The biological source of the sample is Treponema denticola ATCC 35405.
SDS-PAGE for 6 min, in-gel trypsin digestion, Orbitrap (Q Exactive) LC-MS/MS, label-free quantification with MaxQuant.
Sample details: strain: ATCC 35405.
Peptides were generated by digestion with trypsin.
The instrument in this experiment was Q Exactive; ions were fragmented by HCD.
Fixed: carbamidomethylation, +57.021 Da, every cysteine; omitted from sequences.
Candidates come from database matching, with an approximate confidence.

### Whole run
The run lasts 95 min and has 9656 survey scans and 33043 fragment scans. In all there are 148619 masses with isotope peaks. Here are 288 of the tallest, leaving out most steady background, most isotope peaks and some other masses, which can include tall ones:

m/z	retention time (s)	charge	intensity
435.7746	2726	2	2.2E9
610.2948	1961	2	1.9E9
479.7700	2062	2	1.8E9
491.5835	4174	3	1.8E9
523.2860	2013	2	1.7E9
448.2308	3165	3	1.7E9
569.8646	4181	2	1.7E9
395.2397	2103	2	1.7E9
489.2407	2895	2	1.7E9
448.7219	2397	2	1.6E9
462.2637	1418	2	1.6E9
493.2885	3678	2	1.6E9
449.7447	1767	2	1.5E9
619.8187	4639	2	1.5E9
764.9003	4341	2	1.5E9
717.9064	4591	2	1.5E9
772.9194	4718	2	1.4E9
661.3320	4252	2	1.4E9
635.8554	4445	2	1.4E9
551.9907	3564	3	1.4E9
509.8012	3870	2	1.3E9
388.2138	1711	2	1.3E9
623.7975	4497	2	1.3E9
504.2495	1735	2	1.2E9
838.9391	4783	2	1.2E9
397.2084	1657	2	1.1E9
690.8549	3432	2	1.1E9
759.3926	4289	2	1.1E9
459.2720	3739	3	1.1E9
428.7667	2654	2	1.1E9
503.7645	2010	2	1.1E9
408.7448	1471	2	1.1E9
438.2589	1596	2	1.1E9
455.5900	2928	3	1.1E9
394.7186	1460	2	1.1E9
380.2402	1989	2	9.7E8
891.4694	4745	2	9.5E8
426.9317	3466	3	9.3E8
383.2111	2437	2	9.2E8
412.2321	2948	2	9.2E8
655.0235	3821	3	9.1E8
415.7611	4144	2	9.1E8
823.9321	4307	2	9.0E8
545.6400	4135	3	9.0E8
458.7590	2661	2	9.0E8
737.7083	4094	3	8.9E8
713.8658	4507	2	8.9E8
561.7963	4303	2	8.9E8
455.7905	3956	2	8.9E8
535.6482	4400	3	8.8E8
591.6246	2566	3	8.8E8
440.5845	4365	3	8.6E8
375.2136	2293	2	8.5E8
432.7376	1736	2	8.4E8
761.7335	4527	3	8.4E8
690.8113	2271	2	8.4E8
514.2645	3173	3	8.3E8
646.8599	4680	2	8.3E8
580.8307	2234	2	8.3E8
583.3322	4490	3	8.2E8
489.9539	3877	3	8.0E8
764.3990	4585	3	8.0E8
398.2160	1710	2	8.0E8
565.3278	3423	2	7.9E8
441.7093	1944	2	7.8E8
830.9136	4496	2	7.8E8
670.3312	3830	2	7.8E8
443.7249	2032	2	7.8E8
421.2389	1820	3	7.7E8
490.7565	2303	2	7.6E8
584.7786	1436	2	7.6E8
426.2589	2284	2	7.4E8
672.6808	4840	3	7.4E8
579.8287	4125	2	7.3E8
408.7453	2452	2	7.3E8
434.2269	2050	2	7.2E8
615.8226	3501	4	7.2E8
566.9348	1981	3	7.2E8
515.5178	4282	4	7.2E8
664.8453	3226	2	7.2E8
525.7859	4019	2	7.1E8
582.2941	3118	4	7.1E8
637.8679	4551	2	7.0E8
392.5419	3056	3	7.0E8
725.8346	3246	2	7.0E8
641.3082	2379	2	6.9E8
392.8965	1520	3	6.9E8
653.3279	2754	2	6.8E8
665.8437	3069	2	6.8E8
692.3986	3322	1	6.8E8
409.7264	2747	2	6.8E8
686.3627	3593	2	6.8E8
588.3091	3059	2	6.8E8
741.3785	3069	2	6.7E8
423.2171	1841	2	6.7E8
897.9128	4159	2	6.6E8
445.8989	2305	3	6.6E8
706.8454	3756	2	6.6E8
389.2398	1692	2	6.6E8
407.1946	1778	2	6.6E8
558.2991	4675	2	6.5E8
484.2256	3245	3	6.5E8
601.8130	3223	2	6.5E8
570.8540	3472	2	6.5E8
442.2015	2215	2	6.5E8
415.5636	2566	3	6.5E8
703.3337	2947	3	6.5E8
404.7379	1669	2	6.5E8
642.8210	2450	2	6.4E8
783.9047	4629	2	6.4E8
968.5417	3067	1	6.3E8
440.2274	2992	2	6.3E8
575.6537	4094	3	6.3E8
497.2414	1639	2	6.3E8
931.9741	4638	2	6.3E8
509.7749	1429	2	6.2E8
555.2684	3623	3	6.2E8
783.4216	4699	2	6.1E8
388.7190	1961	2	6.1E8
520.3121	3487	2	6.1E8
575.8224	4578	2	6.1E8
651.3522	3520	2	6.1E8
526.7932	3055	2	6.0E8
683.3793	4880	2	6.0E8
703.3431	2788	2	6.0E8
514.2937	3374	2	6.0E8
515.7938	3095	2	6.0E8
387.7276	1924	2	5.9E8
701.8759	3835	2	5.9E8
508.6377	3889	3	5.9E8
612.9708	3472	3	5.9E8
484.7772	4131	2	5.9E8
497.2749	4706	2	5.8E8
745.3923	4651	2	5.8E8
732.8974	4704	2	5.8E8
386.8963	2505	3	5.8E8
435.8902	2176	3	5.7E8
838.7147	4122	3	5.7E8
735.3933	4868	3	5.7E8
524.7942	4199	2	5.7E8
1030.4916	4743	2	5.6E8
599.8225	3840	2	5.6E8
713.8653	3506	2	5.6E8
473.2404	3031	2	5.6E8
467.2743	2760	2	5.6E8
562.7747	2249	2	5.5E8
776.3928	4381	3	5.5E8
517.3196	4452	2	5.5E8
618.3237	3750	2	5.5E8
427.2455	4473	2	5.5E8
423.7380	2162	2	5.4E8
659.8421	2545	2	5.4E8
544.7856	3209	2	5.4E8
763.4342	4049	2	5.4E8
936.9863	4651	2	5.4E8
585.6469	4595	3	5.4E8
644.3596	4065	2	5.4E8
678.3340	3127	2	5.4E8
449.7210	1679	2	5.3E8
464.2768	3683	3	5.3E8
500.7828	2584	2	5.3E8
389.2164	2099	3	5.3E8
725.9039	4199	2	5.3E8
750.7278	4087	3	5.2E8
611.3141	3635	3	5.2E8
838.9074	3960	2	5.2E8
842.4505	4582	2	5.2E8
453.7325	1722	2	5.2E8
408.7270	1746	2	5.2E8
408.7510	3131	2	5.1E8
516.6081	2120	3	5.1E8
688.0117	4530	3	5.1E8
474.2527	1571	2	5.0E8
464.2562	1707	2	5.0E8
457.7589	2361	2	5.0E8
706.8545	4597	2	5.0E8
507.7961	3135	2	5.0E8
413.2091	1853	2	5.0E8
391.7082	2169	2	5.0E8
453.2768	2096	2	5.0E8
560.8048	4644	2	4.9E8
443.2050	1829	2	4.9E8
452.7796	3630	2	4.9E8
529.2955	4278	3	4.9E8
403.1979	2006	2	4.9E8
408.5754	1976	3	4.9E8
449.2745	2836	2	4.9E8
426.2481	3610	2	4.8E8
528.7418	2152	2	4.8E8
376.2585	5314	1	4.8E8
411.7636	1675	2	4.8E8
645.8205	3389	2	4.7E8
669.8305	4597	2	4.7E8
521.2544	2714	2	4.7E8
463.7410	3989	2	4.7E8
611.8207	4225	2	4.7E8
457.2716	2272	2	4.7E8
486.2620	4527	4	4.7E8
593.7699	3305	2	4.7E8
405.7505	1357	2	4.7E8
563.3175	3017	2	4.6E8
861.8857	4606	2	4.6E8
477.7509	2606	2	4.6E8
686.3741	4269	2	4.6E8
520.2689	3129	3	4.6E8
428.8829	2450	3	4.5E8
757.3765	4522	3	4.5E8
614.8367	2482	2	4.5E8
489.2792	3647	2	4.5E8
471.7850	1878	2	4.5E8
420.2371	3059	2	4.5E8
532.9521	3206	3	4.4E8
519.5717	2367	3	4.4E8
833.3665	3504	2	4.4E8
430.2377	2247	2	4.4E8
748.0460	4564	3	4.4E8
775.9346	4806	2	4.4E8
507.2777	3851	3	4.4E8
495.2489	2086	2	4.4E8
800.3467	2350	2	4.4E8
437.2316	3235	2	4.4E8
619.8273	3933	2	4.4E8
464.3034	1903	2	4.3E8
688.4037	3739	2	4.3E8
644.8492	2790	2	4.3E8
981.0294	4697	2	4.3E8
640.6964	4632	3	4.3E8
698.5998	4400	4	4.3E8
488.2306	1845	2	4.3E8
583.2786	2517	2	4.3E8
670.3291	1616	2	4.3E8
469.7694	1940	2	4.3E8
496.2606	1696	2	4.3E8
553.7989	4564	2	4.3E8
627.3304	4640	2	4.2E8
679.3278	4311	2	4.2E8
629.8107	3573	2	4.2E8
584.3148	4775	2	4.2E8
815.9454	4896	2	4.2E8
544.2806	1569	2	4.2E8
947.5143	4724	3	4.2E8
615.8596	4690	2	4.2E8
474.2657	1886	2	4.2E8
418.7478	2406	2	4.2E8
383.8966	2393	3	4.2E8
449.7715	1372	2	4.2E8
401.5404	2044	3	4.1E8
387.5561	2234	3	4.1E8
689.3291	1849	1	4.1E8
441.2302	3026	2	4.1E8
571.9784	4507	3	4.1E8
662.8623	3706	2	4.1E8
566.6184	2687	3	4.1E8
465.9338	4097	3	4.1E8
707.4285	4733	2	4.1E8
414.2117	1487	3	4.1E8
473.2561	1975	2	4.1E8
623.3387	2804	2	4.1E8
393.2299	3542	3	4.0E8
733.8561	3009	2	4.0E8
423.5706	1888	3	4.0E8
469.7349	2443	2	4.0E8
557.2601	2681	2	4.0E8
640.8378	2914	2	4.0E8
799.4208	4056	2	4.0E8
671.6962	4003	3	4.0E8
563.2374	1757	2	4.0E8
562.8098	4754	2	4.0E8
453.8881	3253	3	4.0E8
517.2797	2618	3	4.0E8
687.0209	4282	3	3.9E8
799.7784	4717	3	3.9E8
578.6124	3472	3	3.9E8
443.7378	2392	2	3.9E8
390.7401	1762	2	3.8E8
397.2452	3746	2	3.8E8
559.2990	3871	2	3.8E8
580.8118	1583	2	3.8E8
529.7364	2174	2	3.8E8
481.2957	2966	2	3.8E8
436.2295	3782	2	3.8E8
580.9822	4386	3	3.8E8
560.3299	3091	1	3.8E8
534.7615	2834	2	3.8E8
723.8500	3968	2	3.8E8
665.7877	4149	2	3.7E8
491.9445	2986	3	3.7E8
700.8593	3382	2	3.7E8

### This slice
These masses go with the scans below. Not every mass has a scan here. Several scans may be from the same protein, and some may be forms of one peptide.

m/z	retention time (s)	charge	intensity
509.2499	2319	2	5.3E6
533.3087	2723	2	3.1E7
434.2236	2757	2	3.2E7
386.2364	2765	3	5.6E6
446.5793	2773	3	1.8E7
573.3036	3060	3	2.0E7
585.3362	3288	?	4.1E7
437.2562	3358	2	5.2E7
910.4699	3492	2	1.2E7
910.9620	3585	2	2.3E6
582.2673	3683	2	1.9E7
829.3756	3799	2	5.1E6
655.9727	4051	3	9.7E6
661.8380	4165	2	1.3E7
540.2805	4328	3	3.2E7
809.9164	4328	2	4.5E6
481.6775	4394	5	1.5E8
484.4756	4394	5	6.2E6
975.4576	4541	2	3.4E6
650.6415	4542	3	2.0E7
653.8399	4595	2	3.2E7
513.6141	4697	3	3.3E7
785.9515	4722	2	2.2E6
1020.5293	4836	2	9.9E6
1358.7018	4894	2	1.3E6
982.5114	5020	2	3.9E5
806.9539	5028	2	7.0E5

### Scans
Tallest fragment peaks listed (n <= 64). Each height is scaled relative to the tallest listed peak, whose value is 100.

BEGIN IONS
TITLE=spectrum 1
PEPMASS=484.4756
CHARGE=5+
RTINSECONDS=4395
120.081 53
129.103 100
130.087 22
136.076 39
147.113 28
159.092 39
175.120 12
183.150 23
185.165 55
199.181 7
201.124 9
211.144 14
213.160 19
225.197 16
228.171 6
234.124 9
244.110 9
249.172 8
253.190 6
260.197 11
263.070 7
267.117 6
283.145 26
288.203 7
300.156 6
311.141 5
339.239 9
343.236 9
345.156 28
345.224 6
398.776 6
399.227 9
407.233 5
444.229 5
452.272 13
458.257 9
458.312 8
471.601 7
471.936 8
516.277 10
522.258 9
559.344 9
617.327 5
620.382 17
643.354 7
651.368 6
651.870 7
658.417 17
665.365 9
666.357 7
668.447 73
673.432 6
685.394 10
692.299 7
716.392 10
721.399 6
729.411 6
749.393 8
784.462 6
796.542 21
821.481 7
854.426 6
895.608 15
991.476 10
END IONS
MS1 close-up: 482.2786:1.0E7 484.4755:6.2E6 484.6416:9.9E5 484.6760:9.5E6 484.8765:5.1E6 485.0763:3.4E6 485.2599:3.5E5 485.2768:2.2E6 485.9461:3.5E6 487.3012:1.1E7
Top candidate: KPIKPDGKLDLDHIVNLDM[Oxidation]LK
Confidence: 0.90
From: Uncharacterized protein (TDE_1327, Q73N29)
Fragment matches:
y1-H2O+	129.103
y1-NH3+	130.087
y1+	147.113
y2+	260.197
b3+	339.239
y3-CH4SO+	343.236
y3+	407.233
y4+	522.258
b12-H2O++	651.870
b13++	729.411
y6+	749.393
y7-CH4SO+	784.462

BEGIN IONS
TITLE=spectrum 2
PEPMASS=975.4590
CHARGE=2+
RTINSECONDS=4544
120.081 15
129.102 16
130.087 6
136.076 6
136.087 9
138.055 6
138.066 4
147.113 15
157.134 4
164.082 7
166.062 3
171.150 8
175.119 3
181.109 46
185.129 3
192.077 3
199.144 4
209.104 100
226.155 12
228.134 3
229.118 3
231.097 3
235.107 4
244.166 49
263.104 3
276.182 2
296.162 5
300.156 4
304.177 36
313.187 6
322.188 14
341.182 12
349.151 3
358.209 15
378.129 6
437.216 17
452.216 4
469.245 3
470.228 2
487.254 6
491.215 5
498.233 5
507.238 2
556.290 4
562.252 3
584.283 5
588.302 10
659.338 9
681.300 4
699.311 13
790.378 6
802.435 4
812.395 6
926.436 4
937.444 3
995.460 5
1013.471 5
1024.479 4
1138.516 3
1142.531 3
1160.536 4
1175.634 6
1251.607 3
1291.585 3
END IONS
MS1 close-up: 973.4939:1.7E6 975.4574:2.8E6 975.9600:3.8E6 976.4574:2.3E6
Top candidate: HAIDFDLNSFMATENPK
Confidence: 0.99
From: Uncharacterized protein (TDE_1327, Q73N29)
Fragment matches:
imm. F	120.081
y1-H2O+	129.102
y1-NH3+	130.087
y1+	147.113
AI-CO internal	157.134
a2+	181.109
AI internal	185.129
b2+	209.104
y2-H2O+	226.155
LN internal	228.134
ID internal	229.118
TE internal	231.097
SF internal	235.107
y2+	244.166
DF internal	263.104
AID internal	300.156
b3-H2O+	304.177
b3+	322.188
y3-NH3+	341.182
NSF internal	349.151
y3+	358.209
DFD internal	378.129
b4+	437.216
y4-H2O+	469.245
y4-NH3+	470.228
y4+	487.254
IDFD internal	491.215
b9-H2O++	498.233
b9++	507.238
a5+	556.290
b5+	584.283
y5+	588.302
y6+	659.338
b6-H2O+	681.300
b6+	699.311
y7+	790.378
b7+	812.395
b8+	926.436
y8+	937.444
b9-H2O+	995.460
b9+	1013.471
y9+	1024.479
y10+	1138.516
b10-H2O+	1142.531
b10+	1160.536
y11+	1251.607
b11+	1291.585

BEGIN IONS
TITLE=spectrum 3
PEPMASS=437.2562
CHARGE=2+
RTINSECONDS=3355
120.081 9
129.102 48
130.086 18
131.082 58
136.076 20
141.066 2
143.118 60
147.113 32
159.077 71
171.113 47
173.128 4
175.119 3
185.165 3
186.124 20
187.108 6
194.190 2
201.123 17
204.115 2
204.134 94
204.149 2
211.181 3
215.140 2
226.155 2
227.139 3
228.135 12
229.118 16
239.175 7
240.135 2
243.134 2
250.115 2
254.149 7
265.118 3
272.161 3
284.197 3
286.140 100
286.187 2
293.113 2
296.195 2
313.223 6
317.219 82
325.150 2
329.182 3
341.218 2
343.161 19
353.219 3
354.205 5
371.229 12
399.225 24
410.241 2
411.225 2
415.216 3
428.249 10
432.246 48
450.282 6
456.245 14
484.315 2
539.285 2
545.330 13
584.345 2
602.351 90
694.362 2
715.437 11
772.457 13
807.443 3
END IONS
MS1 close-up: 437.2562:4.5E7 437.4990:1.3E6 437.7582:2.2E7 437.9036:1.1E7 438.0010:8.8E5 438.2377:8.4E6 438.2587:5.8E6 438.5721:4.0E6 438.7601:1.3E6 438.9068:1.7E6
Top candidate: TGLGIDLGK
Confidence: 0.99
From: Uncharacterized protein (TDE_1327, Q73N29)
Fragment matches:
y1-H2O+	129.102
y1-NH3+	130.086
a2+	131.082
b2-H2O+	141.066
GL-CO internal	143.118
y1+	147.113
b2+	159.077
GL internal	171.113
y2-H2O+	186.124
y2-NH3+	187.108
ID-CO internal	201.123
y2+	204.134
GLG internal	228.135
ID internal	229.118
b3-H2O+	254.149
b3+	272.161
LGI internal	284.197
GID internal	286.140
y3+	317.219
b4+	329.182
GLGI internal	341.218
LGID internal	399.225
y4-NH3+	415.216
p-H2O++	428.249
y4+	432.246
b6-H2O+	539.285
y5+	545.330
y6-H2O+	584.345
y6+	602.351
y7+	715.437
y8+	772.457

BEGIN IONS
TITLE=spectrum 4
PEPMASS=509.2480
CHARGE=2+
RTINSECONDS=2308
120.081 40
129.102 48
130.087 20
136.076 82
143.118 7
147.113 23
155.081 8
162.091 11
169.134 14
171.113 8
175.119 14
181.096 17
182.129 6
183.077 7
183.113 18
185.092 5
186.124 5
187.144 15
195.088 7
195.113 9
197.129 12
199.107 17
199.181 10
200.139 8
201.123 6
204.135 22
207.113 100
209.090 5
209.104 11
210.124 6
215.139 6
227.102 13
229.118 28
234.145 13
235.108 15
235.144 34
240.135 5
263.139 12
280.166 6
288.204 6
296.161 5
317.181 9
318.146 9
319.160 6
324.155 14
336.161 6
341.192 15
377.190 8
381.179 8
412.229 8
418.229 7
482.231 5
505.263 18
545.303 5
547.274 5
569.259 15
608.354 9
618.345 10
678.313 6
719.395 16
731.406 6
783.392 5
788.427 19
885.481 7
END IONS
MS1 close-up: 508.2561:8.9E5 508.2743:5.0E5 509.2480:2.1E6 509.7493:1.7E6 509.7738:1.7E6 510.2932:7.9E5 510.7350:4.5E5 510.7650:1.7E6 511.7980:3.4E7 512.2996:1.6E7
Top candidate: SFTLSTM[Oxidation]SK
Confidence: 0.99
From: Uncharacterized protein (TDE_1327, Q73N29)
Fragment matches:
imm. F	120.081
y1-H2O+	129.102
y1-NH3+	130.087
y1+	147.113
a2+	207.113
y2+	234.145
b2+	235.108
y3-CH4SO+	317.181
b3-H2O+	318.146
y3+	381.179
y4-CH4SO+	418.229
y4+	482.231
y5-CH4SO+	505.263
y5+	569.259
y6-CH4SO+	618.345
y7-CH4SO+	719.395
y7+	783.392
Likely interfering peptide: MPGSVQEIR (2+, m/z 508.76): y1+ 175.119, y2+ 288.204, y4+ 545.303, y6+ 731.406, y7+ 788.427, y8+ 885.481

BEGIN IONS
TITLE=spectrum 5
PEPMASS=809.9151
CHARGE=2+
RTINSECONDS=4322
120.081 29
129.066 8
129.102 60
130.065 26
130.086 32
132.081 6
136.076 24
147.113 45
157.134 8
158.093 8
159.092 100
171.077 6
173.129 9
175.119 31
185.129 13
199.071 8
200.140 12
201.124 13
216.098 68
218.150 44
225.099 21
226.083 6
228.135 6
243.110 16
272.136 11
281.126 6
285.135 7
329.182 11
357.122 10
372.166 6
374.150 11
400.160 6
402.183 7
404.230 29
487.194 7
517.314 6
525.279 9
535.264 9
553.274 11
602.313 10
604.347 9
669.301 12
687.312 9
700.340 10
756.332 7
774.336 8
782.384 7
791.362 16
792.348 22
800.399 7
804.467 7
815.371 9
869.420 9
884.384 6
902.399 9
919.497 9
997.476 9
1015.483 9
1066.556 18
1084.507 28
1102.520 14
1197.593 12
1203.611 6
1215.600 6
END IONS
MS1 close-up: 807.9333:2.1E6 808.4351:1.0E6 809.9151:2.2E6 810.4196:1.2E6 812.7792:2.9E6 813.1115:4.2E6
Top candidate: TNLSHFDSLSLWAK
Confidence: 0.99
From: Uncharacterized protein (TDE_1327, Q73N29)
Fragment matches:
imm. F	120.081
y1-H2O+	129.102
y1-NH3+	130.086
y1+	147.113
imm. W	159.092
b2-NH3+	199.071
y2-H2O+	200.140
y2-NH3+	201.124
b2+	216.098
y2+	218.150
SH internal	225.099
NL internal	228.135
HF internal	285.135
b3+	329.182
SHF internal	372.166
HFD internal	400.160
y3+	404.230
SHFD internal	487.194
y4+	517.314
a5+	525.279
b5-H2O+	535.264
b5+	553.274
y10++	602.313
y5+	604.347
b6+	700.340
y7+	804.467
b7+	815.371
b8-H2O+	884.384
b8+	902.399
y8+	919.497
b9-H2O+	997.476
b9+	1015.483
y9+	1066.556
b10-H2O+	1084.507
b10+	1102.520
b11-H2O+	1197.593
y10+	1203.611
b11+	1215.600

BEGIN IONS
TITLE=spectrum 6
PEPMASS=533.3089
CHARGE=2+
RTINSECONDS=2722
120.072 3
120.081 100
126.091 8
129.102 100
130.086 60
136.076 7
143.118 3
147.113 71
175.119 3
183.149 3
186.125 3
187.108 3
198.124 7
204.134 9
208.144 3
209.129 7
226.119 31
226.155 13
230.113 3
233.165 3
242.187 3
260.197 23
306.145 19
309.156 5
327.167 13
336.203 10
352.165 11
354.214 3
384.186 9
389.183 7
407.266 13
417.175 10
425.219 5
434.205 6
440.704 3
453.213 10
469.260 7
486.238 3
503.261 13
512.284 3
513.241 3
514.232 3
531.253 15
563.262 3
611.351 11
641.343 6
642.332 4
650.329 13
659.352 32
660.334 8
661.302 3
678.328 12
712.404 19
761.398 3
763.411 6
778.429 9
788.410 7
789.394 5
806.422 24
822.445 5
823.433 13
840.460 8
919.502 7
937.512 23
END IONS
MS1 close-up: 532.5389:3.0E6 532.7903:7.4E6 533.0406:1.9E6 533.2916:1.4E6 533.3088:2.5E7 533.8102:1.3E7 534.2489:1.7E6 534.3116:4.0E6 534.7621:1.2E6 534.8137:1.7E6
Top candidate: KPQTGFFLK
Confidence: 0.99
From: Uncharacterized protein (TDE_1327, Q73N29)
Fragment matches:
imm. F	120.081
y1-H2O+	129.102
y1-NH3+	130.086
y1+	147.113
PQ-CO internal	198.124
b2-H2O+	208.144
b2-NH3+	209.129
PQ internal	226.119
b2+	226.155
QT internal	230.113
y2-H2O+	242.187
y2+	260.197
TGF internal	306.145
PQT-H2O internal	309.156
PQT internal	327.167
b3-H2O+	336.203
GFF internal	352.165
b3+	354.214
PQTG internal	384.186
y3+	407.266
QTGF internal	434.205
TGFF internal	453.213
y8++	469.260
b5+	512.284
PQTGF internal	531.253
y5+	611.351
b6-H2O+	641.343
b6-NH3+	642.332
b6+	659.352
PQTGFF internal	678.328
y6+	712.404
a7+	778.429
b7-H2O+	788.410
b7-NH3+	789.394
b7+	806.422
y7-H2O+	822.445
y7-NH3+	823.433
y7+	840.460
b8+	919.502
y8+	937.512

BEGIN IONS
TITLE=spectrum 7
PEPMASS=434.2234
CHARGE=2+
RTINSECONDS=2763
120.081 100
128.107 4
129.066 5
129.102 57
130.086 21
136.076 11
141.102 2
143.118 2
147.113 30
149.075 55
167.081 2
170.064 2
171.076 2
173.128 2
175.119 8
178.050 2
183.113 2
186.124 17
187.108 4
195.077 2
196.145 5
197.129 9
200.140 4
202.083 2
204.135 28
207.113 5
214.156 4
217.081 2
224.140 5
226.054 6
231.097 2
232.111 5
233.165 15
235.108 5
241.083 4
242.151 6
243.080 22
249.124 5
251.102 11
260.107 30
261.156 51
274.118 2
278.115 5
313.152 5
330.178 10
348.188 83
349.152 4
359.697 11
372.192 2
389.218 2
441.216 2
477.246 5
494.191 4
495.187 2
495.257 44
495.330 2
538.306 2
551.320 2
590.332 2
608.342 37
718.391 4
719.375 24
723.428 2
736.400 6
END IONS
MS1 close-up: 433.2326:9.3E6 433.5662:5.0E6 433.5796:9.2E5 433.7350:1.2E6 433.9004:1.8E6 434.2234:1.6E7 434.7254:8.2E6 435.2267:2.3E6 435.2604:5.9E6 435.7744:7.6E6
Top candidate: MQLFSGGK
Confidence: 0.99
From: Uncharacterized protein (TDE_1327, Q73N29)
Fragment matches:
imm. F	120.081
y1-H2O+	129.102
y1-NH3+	130.086
y1+	147.113
y2-H2O+	186.124
y2-NH3+	187.108
SGG internal	202.083
y2+	204.135
FS-CO internal	207.113
QL-CO internal	214.156
a2+	232.111
FS internal	235.108
QL internal	242.151
b2-NH3+	243.080
b2+	260.107
y3+	261.156
y4-H2O+	330.178
y4+	348.188
FSGG internal	349.152
y7-H2O++	359.697
QLF internal	389.218
y5-H2O+	477.246
y5+	495.257
y6-H2O+	590.332
y6+	608.342
y7-H2O+	718.391
y7-NH3+	719.375
y7+	736.400

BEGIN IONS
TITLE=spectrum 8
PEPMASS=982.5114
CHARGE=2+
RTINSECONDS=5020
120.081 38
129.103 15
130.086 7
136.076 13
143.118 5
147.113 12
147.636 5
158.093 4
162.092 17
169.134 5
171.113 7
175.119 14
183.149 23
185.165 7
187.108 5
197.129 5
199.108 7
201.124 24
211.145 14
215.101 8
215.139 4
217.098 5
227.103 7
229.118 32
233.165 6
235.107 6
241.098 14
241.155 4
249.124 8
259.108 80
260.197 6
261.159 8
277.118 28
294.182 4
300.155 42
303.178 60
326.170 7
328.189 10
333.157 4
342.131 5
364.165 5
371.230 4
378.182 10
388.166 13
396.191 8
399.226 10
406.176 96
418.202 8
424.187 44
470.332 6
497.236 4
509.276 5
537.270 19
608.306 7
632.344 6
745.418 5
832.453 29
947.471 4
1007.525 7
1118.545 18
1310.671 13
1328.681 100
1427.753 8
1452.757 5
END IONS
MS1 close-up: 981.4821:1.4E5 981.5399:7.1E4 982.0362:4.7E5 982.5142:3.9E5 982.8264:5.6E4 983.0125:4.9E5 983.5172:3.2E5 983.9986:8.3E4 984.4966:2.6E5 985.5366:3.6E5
Top candidate: [Acetyl]-FSFLVPIGNDSLTIDAGR
Confidence: 0.90
From: Uncharacterized protein (TDE_1327, Q73N29)
Fragment matches:
imm. F	120.081
IG-CO internal	143.118
y1-NH3+	158.093
a1+	162.092
VP-CO internal	169.134
IG internal	171.113
y1+	175.119
PI-CO internal	183.149
VP internal	197.129
SL internal	201.124
PI internal	211.145
LT internal	215.139
SF-H2O internal	217.098
ID internal	229.118
FL-CO internal	233.165
SF internal	235.107
a2+	249.124
b2-H2O+	259.108
FL internal	261.159
b2+	277.118
IDA internal	300.155
y3+	303.178
a3+	396.191
b3-H2O+	406.176
y4+	418.202
b3+	424.187
PIGND internal	497.236
a4+	509.276
b4+	537.270
y7+	745.418
y8+	832.453
y9+	947.471
y11+	1118.545
y13-H2O+	1310.671
y13+	1328.681
y14+	1427.753

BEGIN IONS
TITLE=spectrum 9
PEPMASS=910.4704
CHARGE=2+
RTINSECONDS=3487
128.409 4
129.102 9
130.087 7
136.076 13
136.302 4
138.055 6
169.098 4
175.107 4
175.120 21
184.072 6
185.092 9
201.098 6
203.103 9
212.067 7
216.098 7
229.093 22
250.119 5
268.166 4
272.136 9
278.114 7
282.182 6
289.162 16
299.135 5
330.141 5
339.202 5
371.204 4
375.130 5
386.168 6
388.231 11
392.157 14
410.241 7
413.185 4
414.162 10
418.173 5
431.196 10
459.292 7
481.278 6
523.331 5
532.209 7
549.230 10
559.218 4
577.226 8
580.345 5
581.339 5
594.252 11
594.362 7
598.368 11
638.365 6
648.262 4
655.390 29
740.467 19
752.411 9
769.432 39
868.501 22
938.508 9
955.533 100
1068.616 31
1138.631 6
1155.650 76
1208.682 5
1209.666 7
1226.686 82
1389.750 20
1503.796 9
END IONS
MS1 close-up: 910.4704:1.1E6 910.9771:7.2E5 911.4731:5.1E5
Top candidate: TTNNYASISVNGPIVNR
Confidence: 0.99
From: Uncharacterized protein (TDE_1327, Q73N29)
Fragment matches:
imm. Y	136.076
a2+	175.107
y1+	175.120
b2-H2O+	185.092
NN-CO internal	201.098
b2+	203.103
TN internal	216.098
NN internal	229.093
NY-CO internal	250.119
GPI internal	268.166
y2-NH3+	272.136
NY internal	278.114
y2+	289.162
b3-H2O+	299.135
TNN internal	330.141
y3-NH3+	371.204
y3+	388.231
NNY internal	392.157
b4-NH3+	414.162
b5-NH3+	577.226
y5-NH3+	581.339
b5+	594.252
y5+	598.368
y6-NH3+	638.365
b6-NH3+	648.262
y6+	655.390
y7+	769.432
y8+	868.501
y9-NH3+	938.508
y9+	955.533
y10+	1068.616
y11-NH3+	1138.631
y11+	1155.650
y12-H2O+	1208.682
y12-NH3+	1209.666
y12+	1226.686
y13+	1389.750
y14+	1503.796

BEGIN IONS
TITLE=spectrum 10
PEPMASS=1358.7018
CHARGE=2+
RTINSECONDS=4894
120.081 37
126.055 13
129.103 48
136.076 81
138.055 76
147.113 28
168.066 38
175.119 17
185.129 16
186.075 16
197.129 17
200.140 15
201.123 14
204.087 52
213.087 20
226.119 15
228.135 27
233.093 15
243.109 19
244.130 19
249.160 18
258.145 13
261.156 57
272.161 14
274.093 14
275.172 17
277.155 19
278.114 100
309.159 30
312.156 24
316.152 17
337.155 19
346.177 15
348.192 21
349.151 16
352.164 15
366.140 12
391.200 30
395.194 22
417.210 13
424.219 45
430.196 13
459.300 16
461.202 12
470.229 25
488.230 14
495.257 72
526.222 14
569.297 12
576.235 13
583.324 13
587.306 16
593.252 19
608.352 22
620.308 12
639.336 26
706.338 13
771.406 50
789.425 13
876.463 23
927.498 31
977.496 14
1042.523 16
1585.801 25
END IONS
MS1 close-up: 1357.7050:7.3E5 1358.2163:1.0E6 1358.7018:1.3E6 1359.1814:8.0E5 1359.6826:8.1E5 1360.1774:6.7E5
Top candidate: YNISDITAVILN[Deamidated]QNIDGVYIAYNK with an M+1 precursor
Confidence: 0.45
Alternative assignments: YNISDITAVILNQN[Deamidated]IDGVYIAYNK with an M+1 precursor [0.35]; YNISDITAVILNQ[Deamidated]NIDGVYIAYNK with an M+1 precursor [0.10]
From: Uncharacterized protein (TDE_1327, Q73N29)
Fragment matches (first sequence):
y1-H2O+	129.103
imm. Y	136.076
y1+	147.113
y2-NH3+	244.130
y2+	261.156
TAV internal	272.161
b2+	278.114
ISD internal	316.152
YIA internal	348.192
AYN internal	349.151
b3+	391.200
y3+	424.219
NISD internal	430.196
b4-NH3+	461.202
y4+	495.257
b5-NH3+	576.235
b5+	593.252
b6+	706.338
y6+	771.406
y8+	927.498
b9+	977.496
y9+	1042.523

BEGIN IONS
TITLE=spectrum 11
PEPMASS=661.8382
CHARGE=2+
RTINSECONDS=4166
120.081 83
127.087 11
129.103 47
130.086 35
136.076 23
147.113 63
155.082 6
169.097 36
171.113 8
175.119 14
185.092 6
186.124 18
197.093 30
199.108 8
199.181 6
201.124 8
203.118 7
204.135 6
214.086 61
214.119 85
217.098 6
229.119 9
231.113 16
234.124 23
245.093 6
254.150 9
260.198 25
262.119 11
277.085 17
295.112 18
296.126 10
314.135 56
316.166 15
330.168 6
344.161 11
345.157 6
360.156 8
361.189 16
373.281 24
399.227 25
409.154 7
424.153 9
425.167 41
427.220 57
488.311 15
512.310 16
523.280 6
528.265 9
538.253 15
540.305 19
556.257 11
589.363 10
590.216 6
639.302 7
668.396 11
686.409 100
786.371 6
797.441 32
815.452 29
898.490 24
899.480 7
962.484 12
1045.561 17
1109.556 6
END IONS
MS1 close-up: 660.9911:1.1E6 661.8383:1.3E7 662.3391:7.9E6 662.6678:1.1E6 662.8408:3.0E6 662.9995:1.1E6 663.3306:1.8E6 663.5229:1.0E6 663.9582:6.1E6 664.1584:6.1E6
Top candidate: VNFM[Oxidation]EPTDLLK
Confidence: 0.99
From: Uncharacterized protein (TDE_1327, Q73N29)
Fragment matches:
imm. F	120.081
y1-H2O+	129.103
y1-NH3+	130.086
y1+	147.113
PT-CO internal	171.113
a2+	186.124
b2-NH3+	197.093
PT internal	199.108
DL-CO internal	201.124
b2+	214.119
DL internal	229.119
NF-CO internal	234.124
y2+	260.198
NF internal	262.119
M[Oxidation]E internal	277.085
FM[Oxidation] internal	295.112
PTD-H2O internal	296.126
PTD internal	314.135
TDL internal	330.168
b3-NH3+	344.161
b3+	361.189
y3+	373.281
y7-H2O++	399.227
NFM[Oxidation] internal	409.154
FM[Oxidation]E internal	424.153
PTDL internal	427.220
y4+	488.311
PTDLL internal	540.305
y6-H2O+	668.396
y6+	686.409
y7-H2O+	797.441
y7+	815.452
y8-CH4SO+	898.490
y8+	962.484
y9-CH4SO+	1045.561
y9+	1109.556

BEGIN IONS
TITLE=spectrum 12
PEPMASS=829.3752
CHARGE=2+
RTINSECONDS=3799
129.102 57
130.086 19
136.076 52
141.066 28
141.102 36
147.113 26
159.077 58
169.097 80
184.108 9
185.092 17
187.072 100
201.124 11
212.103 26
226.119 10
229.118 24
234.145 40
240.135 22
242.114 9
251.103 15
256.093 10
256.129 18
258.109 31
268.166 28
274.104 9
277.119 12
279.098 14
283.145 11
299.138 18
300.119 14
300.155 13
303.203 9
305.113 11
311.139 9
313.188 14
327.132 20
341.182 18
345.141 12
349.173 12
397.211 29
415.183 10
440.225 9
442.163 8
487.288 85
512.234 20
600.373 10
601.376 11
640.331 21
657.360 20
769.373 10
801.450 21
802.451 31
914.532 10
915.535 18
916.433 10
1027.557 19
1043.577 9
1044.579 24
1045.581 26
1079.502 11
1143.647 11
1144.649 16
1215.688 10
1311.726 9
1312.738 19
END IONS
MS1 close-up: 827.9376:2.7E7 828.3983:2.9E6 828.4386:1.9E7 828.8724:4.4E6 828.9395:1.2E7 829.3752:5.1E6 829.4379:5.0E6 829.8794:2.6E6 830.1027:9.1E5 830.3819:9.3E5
Top candidate: GELDYYFEKYDSK with an M+1 precursor
Confidence: 0.99
From: Uncharacterized protein (TDE_1327, Q73N29)
Fragment matches:
y1-H2O+	129.102
y1-NH3+	130.086
imm. Y	136.076
y1+	147.113
a2+	159.077
b2+	187.072
y2+	234.145
b3+	300.155
y3+	349.173
b4+	415.183
DYY internal	442.163
y4+	512.234
y5+	640.331
y6+	769.373
y8+	1079.502

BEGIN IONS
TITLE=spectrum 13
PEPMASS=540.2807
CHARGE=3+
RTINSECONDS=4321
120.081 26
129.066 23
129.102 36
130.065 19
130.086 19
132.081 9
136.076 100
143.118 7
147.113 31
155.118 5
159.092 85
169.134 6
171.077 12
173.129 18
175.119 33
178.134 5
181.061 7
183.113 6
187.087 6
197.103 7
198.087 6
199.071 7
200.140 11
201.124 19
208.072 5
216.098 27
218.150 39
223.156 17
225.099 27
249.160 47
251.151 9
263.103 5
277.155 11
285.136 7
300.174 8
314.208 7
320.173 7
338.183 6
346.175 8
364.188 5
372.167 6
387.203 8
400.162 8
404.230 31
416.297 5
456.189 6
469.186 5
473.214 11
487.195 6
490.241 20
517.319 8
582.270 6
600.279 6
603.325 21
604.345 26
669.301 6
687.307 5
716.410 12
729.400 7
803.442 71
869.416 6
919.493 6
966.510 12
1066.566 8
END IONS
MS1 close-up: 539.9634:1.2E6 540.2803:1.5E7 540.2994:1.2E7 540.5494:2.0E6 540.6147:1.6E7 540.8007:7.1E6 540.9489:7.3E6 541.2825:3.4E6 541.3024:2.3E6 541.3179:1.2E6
Same neutral mass as scan 5, at another charge and at about the same time. Recurring here: that scan's b2+, y1+, y2+, y3+, y4+, y5+, y8+ and y9+.
Top candidate: TNLSHFDSLSLWAK
Confidence: 0.99
From: Uncharacterized protein (TDE_1327, Q73N29)
Fragment matches:
imm. F	120.081
y1-H2O+	129.102
y1-NH3+	130.086
y1+	147.113
imm. W	159.092
b2-H2O+	198.087
b2-NH3+	199.071
y2-H2O+	200.140
y2-NH3+	201.124
b2+	216.098
y2+	218.150
LSL internal	314.208
LSH-H2O internal	320.173
LSH internal	338.183
SHF internal	372.167
y3-NH3+	387.203
HFD internal	400.162
y3+	404.230
SHFD internal	487.195
y4+	517.319
y5+	604.345
y8+	919.493
y9+	1066.566

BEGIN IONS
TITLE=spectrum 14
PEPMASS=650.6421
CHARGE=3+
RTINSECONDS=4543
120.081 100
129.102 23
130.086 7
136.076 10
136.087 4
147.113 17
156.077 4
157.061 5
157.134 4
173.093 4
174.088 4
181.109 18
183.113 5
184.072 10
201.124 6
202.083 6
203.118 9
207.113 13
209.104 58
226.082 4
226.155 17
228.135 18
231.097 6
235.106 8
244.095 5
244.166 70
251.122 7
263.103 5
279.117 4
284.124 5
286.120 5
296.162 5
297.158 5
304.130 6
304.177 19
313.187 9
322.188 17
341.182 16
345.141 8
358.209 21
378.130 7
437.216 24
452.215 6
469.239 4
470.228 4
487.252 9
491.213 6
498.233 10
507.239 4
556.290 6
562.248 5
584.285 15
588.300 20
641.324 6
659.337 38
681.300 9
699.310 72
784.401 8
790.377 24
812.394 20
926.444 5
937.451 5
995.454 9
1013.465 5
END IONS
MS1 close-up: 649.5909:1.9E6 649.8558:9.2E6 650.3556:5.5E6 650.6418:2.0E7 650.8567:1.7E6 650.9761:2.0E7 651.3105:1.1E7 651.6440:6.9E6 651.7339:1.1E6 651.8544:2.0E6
Same neutral mass as scan 2, at another charge and at about the same time. Recurring here: scan 2's y1+, y2+, y3+, y4+, y5+, y6+, y7+ and y8+.
Top candidate: HAIDFDLNSFMATENPK
Confidence: 0.99
From: Uncharacterized protein (TDE_1327, Q73N29)
Fragment matches:
imm. F	120.081
y1-H2O+	129.102
y1-NH3+	130.086
y1+	147.113
AT internal	173.093
NS-CO internal	174.088
a2+	181.109
NS-H2O internal	184.072
NS internal	202.083
SF-CO internal	207.113
b2+	209.104
EN-H2O internal	226.082
y2-H2O+	226.155
LN internal	228.135
TE internal	231.097
SF internal	235.106
EN internal	244.095
y2+	244.166
FM-CO internal	251.122
DF internal	263.103
FM internal	279.117
MAT-H2O internal	286.120
MAT internal	304.130
b3-H2O+	304.177
b3+	322.188
y3-NH3+	341.182
TEN internal	345.141
y3+	358.209
DFD internal	378.130
b4+	437.216
y4-H2O+	469.239
y4-NH3+	470.228
y4+	487.252
IDFD internal	491.213
b9-H2O++	498.233
b9++	507.239
a5+	556.290
b5+	584.285
y5+	588.300
y6-H2O+	641.324
y6+	659.337
b6-H2O+	681.300
b6+	699.310
a7+	784.401
y7+	790.377
b7+	812.394
b8+	926.444
y8+	937.451
b9-H2O+	995.454
b9+	1013.465

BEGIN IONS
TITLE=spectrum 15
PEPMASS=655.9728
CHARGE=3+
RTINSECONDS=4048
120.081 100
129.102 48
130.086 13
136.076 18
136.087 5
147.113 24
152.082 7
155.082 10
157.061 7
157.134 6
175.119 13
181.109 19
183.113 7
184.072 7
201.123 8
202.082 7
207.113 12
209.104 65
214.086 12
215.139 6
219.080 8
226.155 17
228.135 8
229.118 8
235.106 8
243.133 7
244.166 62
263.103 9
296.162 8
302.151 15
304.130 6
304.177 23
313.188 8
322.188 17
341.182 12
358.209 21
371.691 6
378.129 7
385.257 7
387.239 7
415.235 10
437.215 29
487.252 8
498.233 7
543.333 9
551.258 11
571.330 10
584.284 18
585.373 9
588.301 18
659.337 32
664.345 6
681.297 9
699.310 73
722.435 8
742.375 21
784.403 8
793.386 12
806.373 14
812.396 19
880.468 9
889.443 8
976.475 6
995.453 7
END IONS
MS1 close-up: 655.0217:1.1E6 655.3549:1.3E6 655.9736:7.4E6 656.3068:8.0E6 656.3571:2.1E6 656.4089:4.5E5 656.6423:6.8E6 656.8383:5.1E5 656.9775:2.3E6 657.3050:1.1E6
Compared with scan 14, the neutral mass is about 15.99 Da heavier. Shared peaks include scan 14's b6+, b7+, y1+, y2+, y3+, y4+, y5+ and y6+. Shifted by that mass: that scan's y7+ to 806.373.
Top candidate: HAIDFDLNSFM[Oxidation]ATENPK
Confidence: 0.99
From: Uncharacterized protein (TDE_1327, Q73N29)
Fragment matches:
imm. F	120.081
y1-H2O+	129.102
y1-NH3+	130.086
y1+	147.113
a2+	181.109
NS-H2O internal	184.072
ID-CO internal	201.123
NS internal	202.082
SF-CO internal	207.113
b2+	209.104
M[Oxidation]A internal	219.080
y2-H2O+	226.155
LN internal	228.135
ID internal	229.118
SF internal	235.106
y2+	244.166
DF internal	263.103
b3-H2O+	304.177
b3+	322.188
y3-NH3+	341.182
y3+	358.209
DFD internal	378.129
b4+	437.215
y4+	487.252
b9-H2O++	498.233
b5+	584.284
y5+	588.301
y6+	659.337
b6-H2O+	681.297
b6+	699.310
y7-CH4SO+	742.375
a7+	784.403
y7+	806.373
b7+	812.396
y8-CH4SO+	889.443
y9-CH4SO+	976.475
b9-H2O+	995.453

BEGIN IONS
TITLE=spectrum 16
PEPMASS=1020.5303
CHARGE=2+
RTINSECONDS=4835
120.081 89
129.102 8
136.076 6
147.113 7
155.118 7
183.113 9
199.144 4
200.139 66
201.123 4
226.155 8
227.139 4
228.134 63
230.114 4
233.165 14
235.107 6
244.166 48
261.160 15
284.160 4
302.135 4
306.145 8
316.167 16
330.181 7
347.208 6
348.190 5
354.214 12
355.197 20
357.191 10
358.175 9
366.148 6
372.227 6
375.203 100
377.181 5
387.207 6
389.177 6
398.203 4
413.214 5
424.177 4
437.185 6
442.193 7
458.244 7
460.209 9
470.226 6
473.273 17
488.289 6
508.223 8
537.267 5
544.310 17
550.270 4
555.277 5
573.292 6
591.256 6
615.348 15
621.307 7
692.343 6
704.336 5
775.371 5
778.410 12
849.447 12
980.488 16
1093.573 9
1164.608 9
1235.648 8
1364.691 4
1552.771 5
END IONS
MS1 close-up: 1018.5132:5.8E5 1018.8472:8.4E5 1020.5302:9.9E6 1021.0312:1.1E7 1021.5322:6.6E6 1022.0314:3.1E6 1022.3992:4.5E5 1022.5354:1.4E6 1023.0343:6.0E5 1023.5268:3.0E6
Top candidate: NLFLSTEAAIMAYAATQPK
Confidence: 0.99
From: Uncharacterized protein (TDE_1327, Q73N29)
Fragment matches:
imm. F	120.081
y1-H2O+	129.102
imm. Y	136.076
y1+	147.113
LS-H2O internal	183.113
a2+	200.139
LS internal	201.123
y2-H2O+	226.155
y2-NH3+	227.139
b2+	228.134
TQ internal	230.114
LF-CO internal	233.165
AY internal	235.107
y2+	244.166
LF internal	261.160
TEA internal	302.135
AYA internal	306.145
AIM internal	316.167
FLS-H2O internal	330.181
a3+	347.208
FLS internal	348.190
y3-H2O+	354.214
y3-NH3+	355.197
b3-H2O+	357.191
b3-NH3+	358.175
MAY internal	366.148
y3+	372.227
b3+	375.203
AYAA internal	377.181
AAIM internal	387.207
ATQP internal	398.203
MAYA internal	437.185
y4+	473.273
b4+	488.289
y5+	544.310
y6+	615.348
y7+	778.410
y8+	849.447
y9+	980.488
y10+	1093.573
y11+	1164.608
y12+	1235.648
y13+	1364.691
y15+	1552.771

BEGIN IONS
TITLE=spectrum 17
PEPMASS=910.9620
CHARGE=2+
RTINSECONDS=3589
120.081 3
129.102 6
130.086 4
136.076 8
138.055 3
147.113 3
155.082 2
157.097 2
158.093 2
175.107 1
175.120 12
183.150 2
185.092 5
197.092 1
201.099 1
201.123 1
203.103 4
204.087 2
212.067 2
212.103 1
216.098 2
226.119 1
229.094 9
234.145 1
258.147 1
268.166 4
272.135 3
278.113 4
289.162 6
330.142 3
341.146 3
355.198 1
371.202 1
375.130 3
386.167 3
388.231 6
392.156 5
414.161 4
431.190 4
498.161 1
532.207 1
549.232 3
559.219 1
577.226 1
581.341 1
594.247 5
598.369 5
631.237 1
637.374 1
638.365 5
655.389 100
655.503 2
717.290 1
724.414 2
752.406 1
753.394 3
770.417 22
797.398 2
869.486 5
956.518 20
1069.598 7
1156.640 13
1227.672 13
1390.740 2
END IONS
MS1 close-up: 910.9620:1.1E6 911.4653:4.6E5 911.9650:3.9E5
Relative to scan 9, the neutral mass is about 0.98 Da heavier. The peaks in common include that scan's b2+, b5+, y1+, y2+, y3+, y5+ and y6+. Shifted by that mass: scan 9's y7+ to 770.417, y8+ to 869.486, y9+ to 956.518, y10+ to 1069.598, y11+ to 1156.640.
Top candidate: TTNNYASISVN[Deamidated]GPIVNR
Confidence: 0.99
From: Uncharacterized protein (TDE_1327, Q73N29)
Fragment matches:
imm. Y	136.076
GP internal	155.082
y1-NH3+	158.093
a2+	175.107
y1+	175.120
b2-H2O+	185.092
NN-CO internal	201.099
SI internal	201.123
b2+	203.103
TN internal	216.098
NN internal	229.094
GPI internal	268.166
y2-NH3+	272.135
NY internal	278.113
y2+	289.162
TNN internal	330.142
y3-NH3+	371.202
y3+	388.231
NNY internal	392.156
b4-NH3+	414.161
b4+	431.190
b5-NH3+	577.226
y5-NH3+	581.341
b5+	594.247
y5+	598.369
y6-NH3+	638.365
y6+	655.389
y7-NH3+	753.394
y7+	770.417
y8+	869.486
y9+	956.518
y10+	1069.598
y11+	1156.640
y12+	1227.672
y13+	1390.740

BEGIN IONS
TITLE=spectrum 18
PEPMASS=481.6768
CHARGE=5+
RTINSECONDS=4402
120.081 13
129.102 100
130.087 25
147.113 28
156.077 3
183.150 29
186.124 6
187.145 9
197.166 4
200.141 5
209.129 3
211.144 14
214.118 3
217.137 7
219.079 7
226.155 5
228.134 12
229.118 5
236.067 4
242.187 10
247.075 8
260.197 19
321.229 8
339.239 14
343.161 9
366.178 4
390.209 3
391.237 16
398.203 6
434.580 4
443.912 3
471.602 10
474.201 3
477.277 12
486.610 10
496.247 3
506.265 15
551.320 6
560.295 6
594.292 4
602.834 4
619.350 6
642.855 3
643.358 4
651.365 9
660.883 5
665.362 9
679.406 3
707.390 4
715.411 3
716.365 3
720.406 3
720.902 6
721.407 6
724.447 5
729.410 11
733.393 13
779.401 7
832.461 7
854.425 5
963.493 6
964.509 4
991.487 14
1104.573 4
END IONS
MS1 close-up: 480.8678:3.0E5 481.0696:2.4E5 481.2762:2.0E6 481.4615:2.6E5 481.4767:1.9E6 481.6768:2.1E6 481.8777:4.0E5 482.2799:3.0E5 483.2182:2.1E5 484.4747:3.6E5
Top candidate: KPIKPDGKLDLDHIVNLDMLK with an M+2 precursor
Confidence: 0.99
From: Uncharacterized protein (TDE_1327, Q73N29)
Fragment matches:
y1-H2O+	129.102
y1-NH3+	130.087
y1+	147.113
b2-NH3+	209.129
b2+	226.155
y2-H2O+	242.187
y2+	260.197
b3-H2O+	321.229
b3+	339.239
NLD internal	343.161
LDH internal	366.178
y3+	391.237
KPDG internal	398.203
NLDM internal	474.201
b13+++	486.610
y4+	506.265
PIKPD internal	551.320
y5+	619.350
b12++	660.883
y6-NH3+	716.365
b13-H2O++	720.406
b13-NH3++	720.902
b13-NH3++ iso1	721.407
b13++	729.410
y6+	733.393
y7+	832.461

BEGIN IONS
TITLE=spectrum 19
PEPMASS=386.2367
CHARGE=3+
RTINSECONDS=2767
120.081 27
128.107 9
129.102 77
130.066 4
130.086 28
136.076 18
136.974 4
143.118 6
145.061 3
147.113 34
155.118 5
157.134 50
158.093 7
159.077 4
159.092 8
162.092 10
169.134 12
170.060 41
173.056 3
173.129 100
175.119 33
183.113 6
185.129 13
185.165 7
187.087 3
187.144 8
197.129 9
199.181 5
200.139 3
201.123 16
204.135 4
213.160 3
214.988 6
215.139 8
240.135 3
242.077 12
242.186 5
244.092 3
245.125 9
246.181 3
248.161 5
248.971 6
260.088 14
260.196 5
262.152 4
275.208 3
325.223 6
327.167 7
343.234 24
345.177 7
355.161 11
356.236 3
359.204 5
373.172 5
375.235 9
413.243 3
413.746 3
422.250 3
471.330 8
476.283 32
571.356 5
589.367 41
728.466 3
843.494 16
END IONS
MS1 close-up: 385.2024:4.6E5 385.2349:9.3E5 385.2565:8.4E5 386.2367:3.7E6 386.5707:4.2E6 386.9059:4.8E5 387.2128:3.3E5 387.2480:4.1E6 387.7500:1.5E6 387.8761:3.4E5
Top candidate: ISLDGSIKPVK
Confidence: 0.99
From: Uncharacterized protein (TDE_1327, Q73N29)
Fragment matches:
y1-H2O+	129.102
y1-NH3+	130.086
y1+	147.113
a2+	173.129
b2-H2O+	183.113
b2+	201.123
DGS-H2O internal	242.077
y2+	246.181
DGS internal	260.088
y3-H2O+	325.223
y3+	343.234
SLDG internal	373.172
y8-H2O++	413.243
y8-H2O++ iso1	413.746
y8++	422.250
y4+	471.330
y7+	728.466
y8+	843.494

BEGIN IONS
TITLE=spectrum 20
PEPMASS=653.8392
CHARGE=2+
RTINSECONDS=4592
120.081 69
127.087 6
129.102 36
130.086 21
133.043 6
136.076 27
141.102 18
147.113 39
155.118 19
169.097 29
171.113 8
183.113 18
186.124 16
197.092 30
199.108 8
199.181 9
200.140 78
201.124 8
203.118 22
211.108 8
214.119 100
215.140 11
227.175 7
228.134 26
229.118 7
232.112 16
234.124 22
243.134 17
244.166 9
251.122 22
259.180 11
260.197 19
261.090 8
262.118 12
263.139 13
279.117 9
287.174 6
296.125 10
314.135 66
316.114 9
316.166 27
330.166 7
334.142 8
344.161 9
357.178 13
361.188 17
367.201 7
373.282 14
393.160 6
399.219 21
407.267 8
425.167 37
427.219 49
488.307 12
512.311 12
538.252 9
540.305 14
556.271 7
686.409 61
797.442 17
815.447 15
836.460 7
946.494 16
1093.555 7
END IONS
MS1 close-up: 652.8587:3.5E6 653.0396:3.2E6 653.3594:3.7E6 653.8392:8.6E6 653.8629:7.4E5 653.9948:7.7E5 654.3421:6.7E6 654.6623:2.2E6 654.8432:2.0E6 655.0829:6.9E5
Compared with scan 11, the neutral mass is about 16.00 Da lighter. Shared peaks include that scan's b2+, b3+, y1+, y2+, y3+, y4+, y6+ and y7+. Shifted by that mass: scan 11's y8+ to 946.494, y9+ to 1093.555.
Top candidate: VNFMEPTDLLK
Confidence: 0.99
From: Uncharacterized protein (TDE_1327, Q73N29)
Fragment matches:
imm. F	120.081
y1-H2O+	129.102
y1-NH3+	130.086
y1+	147.113
a2+	186.124
b2-NH3+	197.092
b2+	214.119
y2+	260.197
PTD-H2O internal	296.125
PTD internal	314.135
TDL internal	330.166
b3-NH3+	344.161
b3+	361.188
y3+	373.282
NFM internal	393.160
PTDL internal	427.219
y4+	488.307
PTDLL internal	540.305
y6+	686.409
y7-H2O+	797.442
y7+	815.447
y8+	946.494
y9+	1093.555

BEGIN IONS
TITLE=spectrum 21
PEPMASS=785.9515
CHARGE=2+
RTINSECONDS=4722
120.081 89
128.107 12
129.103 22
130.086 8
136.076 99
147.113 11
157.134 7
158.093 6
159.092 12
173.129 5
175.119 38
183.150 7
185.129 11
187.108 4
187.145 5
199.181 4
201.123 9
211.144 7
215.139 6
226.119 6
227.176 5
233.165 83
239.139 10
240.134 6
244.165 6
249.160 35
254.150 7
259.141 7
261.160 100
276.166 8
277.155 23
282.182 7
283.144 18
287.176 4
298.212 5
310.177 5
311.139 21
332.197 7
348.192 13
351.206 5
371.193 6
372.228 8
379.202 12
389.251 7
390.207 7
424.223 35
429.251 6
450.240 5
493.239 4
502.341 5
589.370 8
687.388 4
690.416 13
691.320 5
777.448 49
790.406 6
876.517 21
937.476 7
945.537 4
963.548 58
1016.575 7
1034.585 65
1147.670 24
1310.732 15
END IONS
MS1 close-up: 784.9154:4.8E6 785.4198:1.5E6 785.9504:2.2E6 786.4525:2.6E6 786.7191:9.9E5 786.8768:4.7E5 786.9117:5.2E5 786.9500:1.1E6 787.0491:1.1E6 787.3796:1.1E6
Top candidate: LFYLASVSTSILTR
Confidence: 0.90
From: Uncharacterized protein (TDE_1327, Q73N29)
Fragment matches:
imm. F	120.081
imm. Y	136.076
LA-CO internal	157.134
y1-NH3+	158.093
SI-CO internal	173.129
y1+	175.119
LA internal	185.129
SV internal	187.108
LT-CO internal	187.145
IL-CO internal	199.181
SI internal	201.123
LT internal	215.139
IL internal	227.176
a2+	233.165
YL-CO internal	249.160
y2-NH3+	259.141
b2+	261.160
y2+	276.166
YL internal	277.155
FY-CO internal	283.144
FY internal	311.139
YLA internal	348.192
y3-NH3+	372.228
y3+	389.251
b3+	424.223
y4+	502.341
y5+	589.370
y6+	690.416
y7+	777.448
y8+	876.517
y9-H2O+	945.537
y9+	963.548
y10-H2O+	1016.575
y10+	1034.585
y11+	1147.670
y12+	1310.732

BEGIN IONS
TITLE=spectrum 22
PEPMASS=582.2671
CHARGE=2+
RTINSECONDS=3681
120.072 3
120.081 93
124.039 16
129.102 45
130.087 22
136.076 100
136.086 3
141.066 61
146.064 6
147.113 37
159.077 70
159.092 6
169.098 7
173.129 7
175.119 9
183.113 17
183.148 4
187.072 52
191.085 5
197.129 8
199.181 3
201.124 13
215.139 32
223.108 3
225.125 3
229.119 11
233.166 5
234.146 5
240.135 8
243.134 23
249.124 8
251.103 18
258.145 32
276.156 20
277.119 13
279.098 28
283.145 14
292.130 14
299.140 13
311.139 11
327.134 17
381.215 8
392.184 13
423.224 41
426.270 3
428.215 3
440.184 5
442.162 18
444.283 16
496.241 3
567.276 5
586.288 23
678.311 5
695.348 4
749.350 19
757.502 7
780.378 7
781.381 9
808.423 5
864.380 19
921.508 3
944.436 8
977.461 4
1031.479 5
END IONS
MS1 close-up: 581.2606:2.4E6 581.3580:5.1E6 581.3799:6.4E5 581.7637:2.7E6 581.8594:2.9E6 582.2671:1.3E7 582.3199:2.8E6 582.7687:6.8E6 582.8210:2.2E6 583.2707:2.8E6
Top candidate: GELDYYFEK
Confidence: 0.99
From: Uncharacterized protein (TDE_1327, Q73N29)
Fragment matches:
imm. F	120.081
y1-H2O+	129.102
y1-NH3+	130.087
imm. Y	136.076
y1+	147.113
a2+	159.077
b2+	187.072
LD-CO internal	201.124
EL-CO internal	215.139
EL-H2O internal	225.125
LD internal	229.119
EL internal	243.134
FE-CO internal	249.124
DY-CO internal	251.103
y2-H2O+	258.145
y2+	276.156
FE internal	277.119
DY internal	279.098
YF-CO internal	283.145
YY-CO internal	299.140
YF internal	311.139
YY internal	327.134
LDY internal	392.184
y3+	423.224
YFE internal	440.184
DYY internal	442.162
y4+	586.288
y5+	749.350
y6+	864.380
y7+	977.461

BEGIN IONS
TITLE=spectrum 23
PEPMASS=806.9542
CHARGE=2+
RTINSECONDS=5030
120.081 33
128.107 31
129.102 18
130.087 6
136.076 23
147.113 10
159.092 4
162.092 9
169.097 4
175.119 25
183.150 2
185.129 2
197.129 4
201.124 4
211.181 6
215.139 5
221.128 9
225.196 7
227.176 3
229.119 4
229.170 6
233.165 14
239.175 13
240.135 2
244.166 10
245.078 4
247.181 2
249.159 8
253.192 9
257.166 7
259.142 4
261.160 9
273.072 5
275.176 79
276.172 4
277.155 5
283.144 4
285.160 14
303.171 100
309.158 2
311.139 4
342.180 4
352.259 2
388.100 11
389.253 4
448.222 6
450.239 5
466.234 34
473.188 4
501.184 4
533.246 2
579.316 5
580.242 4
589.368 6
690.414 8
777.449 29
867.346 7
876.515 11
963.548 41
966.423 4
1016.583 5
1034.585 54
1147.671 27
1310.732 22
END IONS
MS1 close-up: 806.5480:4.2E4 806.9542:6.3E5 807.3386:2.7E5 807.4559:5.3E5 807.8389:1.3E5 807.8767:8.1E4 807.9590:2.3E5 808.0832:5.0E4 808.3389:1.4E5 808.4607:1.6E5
Relative to scan 21, this peptide measures about 42.01 Da heavier. Recurring here: that scan's y5+, y6+, y7+, y8+, y9+, y10+, y11+ and y12+. Shifted by that mass: scan 21's b2+ to 303.171, b3+ to 466.234.
Top candidate: [Acetyl]-LFYLASVSTSILTR
Confidence: 0.70
From: Uncharacterized protein (TDE_1327, Q73N29), if the peptide is right
Fragment matches:
imm. F	120.081
a1+	128.107
imm. Y	136.076
y1+	175.119
LA internal	185.129
LT-H2O internal	197.129
SI internal	201.124
LT internal	215.139
IL internal	227.176
YL-CO internal	249.159
y2-NH3+	259.142
a2+	275.176
YL internal	277.155
FY-CO internal	283.144
b2-H2O+	285.160
b2+	303.171
FY internal	311.139
y3+	389.253
b3-H2O+	448.222
b3+	466.234
b4+	579.316
y5+	589.368
y6+	690.414
y7+	777.449
y8+	876.515
y9+	963.548
y10-H2O+	1016.583
y10+	1034.585
y11+	1147.671
y12+	1310.732

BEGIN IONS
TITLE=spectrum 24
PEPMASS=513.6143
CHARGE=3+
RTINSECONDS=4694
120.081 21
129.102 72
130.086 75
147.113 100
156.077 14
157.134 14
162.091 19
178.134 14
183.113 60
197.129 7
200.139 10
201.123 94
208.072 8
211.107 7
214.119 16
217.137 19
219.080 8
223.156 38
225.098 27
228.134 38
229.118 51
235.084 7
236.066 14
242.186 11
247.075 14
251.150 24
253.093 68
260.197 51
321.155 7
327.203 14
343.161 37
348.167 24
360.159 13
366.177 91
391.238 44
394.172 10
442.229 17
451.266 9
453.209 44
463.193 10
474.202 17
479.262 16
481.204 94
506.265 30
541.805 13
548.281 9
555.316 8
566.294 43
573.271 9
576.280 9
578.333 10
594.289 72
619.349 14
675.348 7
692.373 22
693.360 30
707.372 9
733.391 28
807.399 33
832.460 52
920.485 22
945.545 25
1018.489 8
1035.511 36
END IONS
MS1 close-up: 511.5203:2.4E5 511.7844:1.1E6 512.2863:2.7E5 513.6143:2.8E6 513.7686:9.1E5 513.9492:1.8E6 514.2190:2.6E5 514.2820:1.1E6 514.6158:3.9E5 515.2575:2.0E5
Top candidate: LDLDHIVNLDMLK
Confidence: 0.99
From: Uncharacterized protein (TDE_1327, Q73N29)
Fragment matches:
y1-H2O+	129.102
y1-NH3+	130.086
y1+	147.113
NL-CO internal	200.139
a2+	201.123
b2-H2O+	211.107
VN internal	214.119
DM-CO internal	219.080
HI-CO internal	223.156
DH-CO internal	225.098
NL internal	228.134
b2+	229.118
y2-H2O+	242.186
DM internal	247.075
HI internal	251.150
DH internal	253.093
y2+	260.197
IVN internal	327.203
NLD internal	343.161
LDM internal	360.159
LDH internal	366.177
y3+	391.238
VNLD internal	442.229
NLDM internal	474.202
LDHI internal	479.262
DLDH internal	481.204
y4+	506.265
y9++	541.805
b10-NH3++	566.294
b5-H2O+	576.280
b5+	594.289
y5+	619.349
b6+	707.372
y6+	733.391
y7+	832.460
b8+	920.485
y8+	945.545

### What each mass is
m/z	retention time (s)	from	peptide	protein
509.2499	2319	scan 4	SFTLSTM[Oxidation]SK	Uncharacterized protein (Q73N29)
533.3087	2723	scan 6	KPQTGFFLK	Uncharacterized protein (Q73N29)
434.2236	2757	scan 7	MQLFSGGK	Uncharacterized protein (Q73N29)
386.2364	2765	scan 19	ISLDGSIKPVK	Uncharacterized protein (Q73N29)
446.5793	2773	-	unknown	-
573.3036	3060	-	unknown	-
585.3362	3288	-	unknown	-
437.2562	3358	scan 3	TGLGIDLGK	Uncharacterized protein (Q73N29)
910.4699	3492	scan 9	TTNNYASISVNGPIVNR	Uncharacterized protein (Q73N29)
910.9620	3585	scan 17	TTNNYASISVN[Deamidated]GPIVNR	Uncharacterized protein (Q73N29)
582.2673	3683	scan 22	GELDYYFEK	Uncharacterized protein (Q73N29)
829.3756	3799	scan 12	GELDYYFEKYDSK with an M+1 precursor	Uncharacterized protein (Q73N29)
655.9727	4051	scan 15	HAIDFDLNSFM[Oxidation]ATENPK	Uncharacterized protein (Q73N29)
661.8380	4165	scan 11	VNFM[Oxidation]EPTDLLK	Uncharacterized protein (Q73N29)
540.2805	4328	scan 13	TNLSHFDSLSLWAK	Uncharacterized protein (Q73N29)
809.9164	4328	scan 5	TNLSHFDSLSLWAK	Uncharacterized protein (Q73N29)
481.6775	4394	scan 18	KPIKPDGKLDLDHIVNLDMLK with an M+2 precursor	Uncharacterized protein (Q73N29)
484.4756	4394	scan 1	KPIKPDGKLDLDHIVNLDM[Oxidation]LK	Uncharacterized protein (Q73N29)
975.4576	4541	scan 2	HAIDFDLNSFMATENPK	Uncharacterized protein (Q73N29)
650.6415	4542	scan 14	HAIDFDLNSFMATENPK	Uncharacterized protein (Q73N29)
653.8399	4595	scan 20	VNFMEPTDLLK	Uncharacterized protein (Q73N29)
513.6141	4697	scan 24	LDLDHIVNLDMLK	Uncharacterized protein (Q73N29)
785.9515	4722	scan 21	LFYLASVSTSILTR	Uncharacterized protein (Q73N29)
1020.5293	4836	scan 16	NLFLSTEAAIMAYAATQPK	Uncharacterized protein (Q73N29)
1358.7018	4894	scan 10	YNISDITAVILN[Deamidated]QNIDGVYIAYNK with an M+1 precursor (uncertain)	Uncharacterized protein (Q73N29)
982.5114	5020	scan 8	[Acetyl]-FSFLVPIGNDSLTIDAGR	Uncharacterized protein (Q73N29)
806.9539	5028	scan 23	[Acetyl]-LFYLASVSTSILTR (uncertain)	Uncharacterized protein (Q73N29), if the peptide is right

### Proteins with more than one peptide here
- Scans 1, 2, 3, 4, 5, 6, 7, 8, 9, 10, 11, 12, 13, 14, 15, 16, 17, 18, 19, 20, 21, 22 and 24: 17 peptides of Uncharacterized protein (TDE_1327, Q73N29). These scans cover residues 29-37, 40-53, 76-138, 198-245, 249-270, 275-282 and 287-336 of its 386 residues. Scan 23 may belong here too.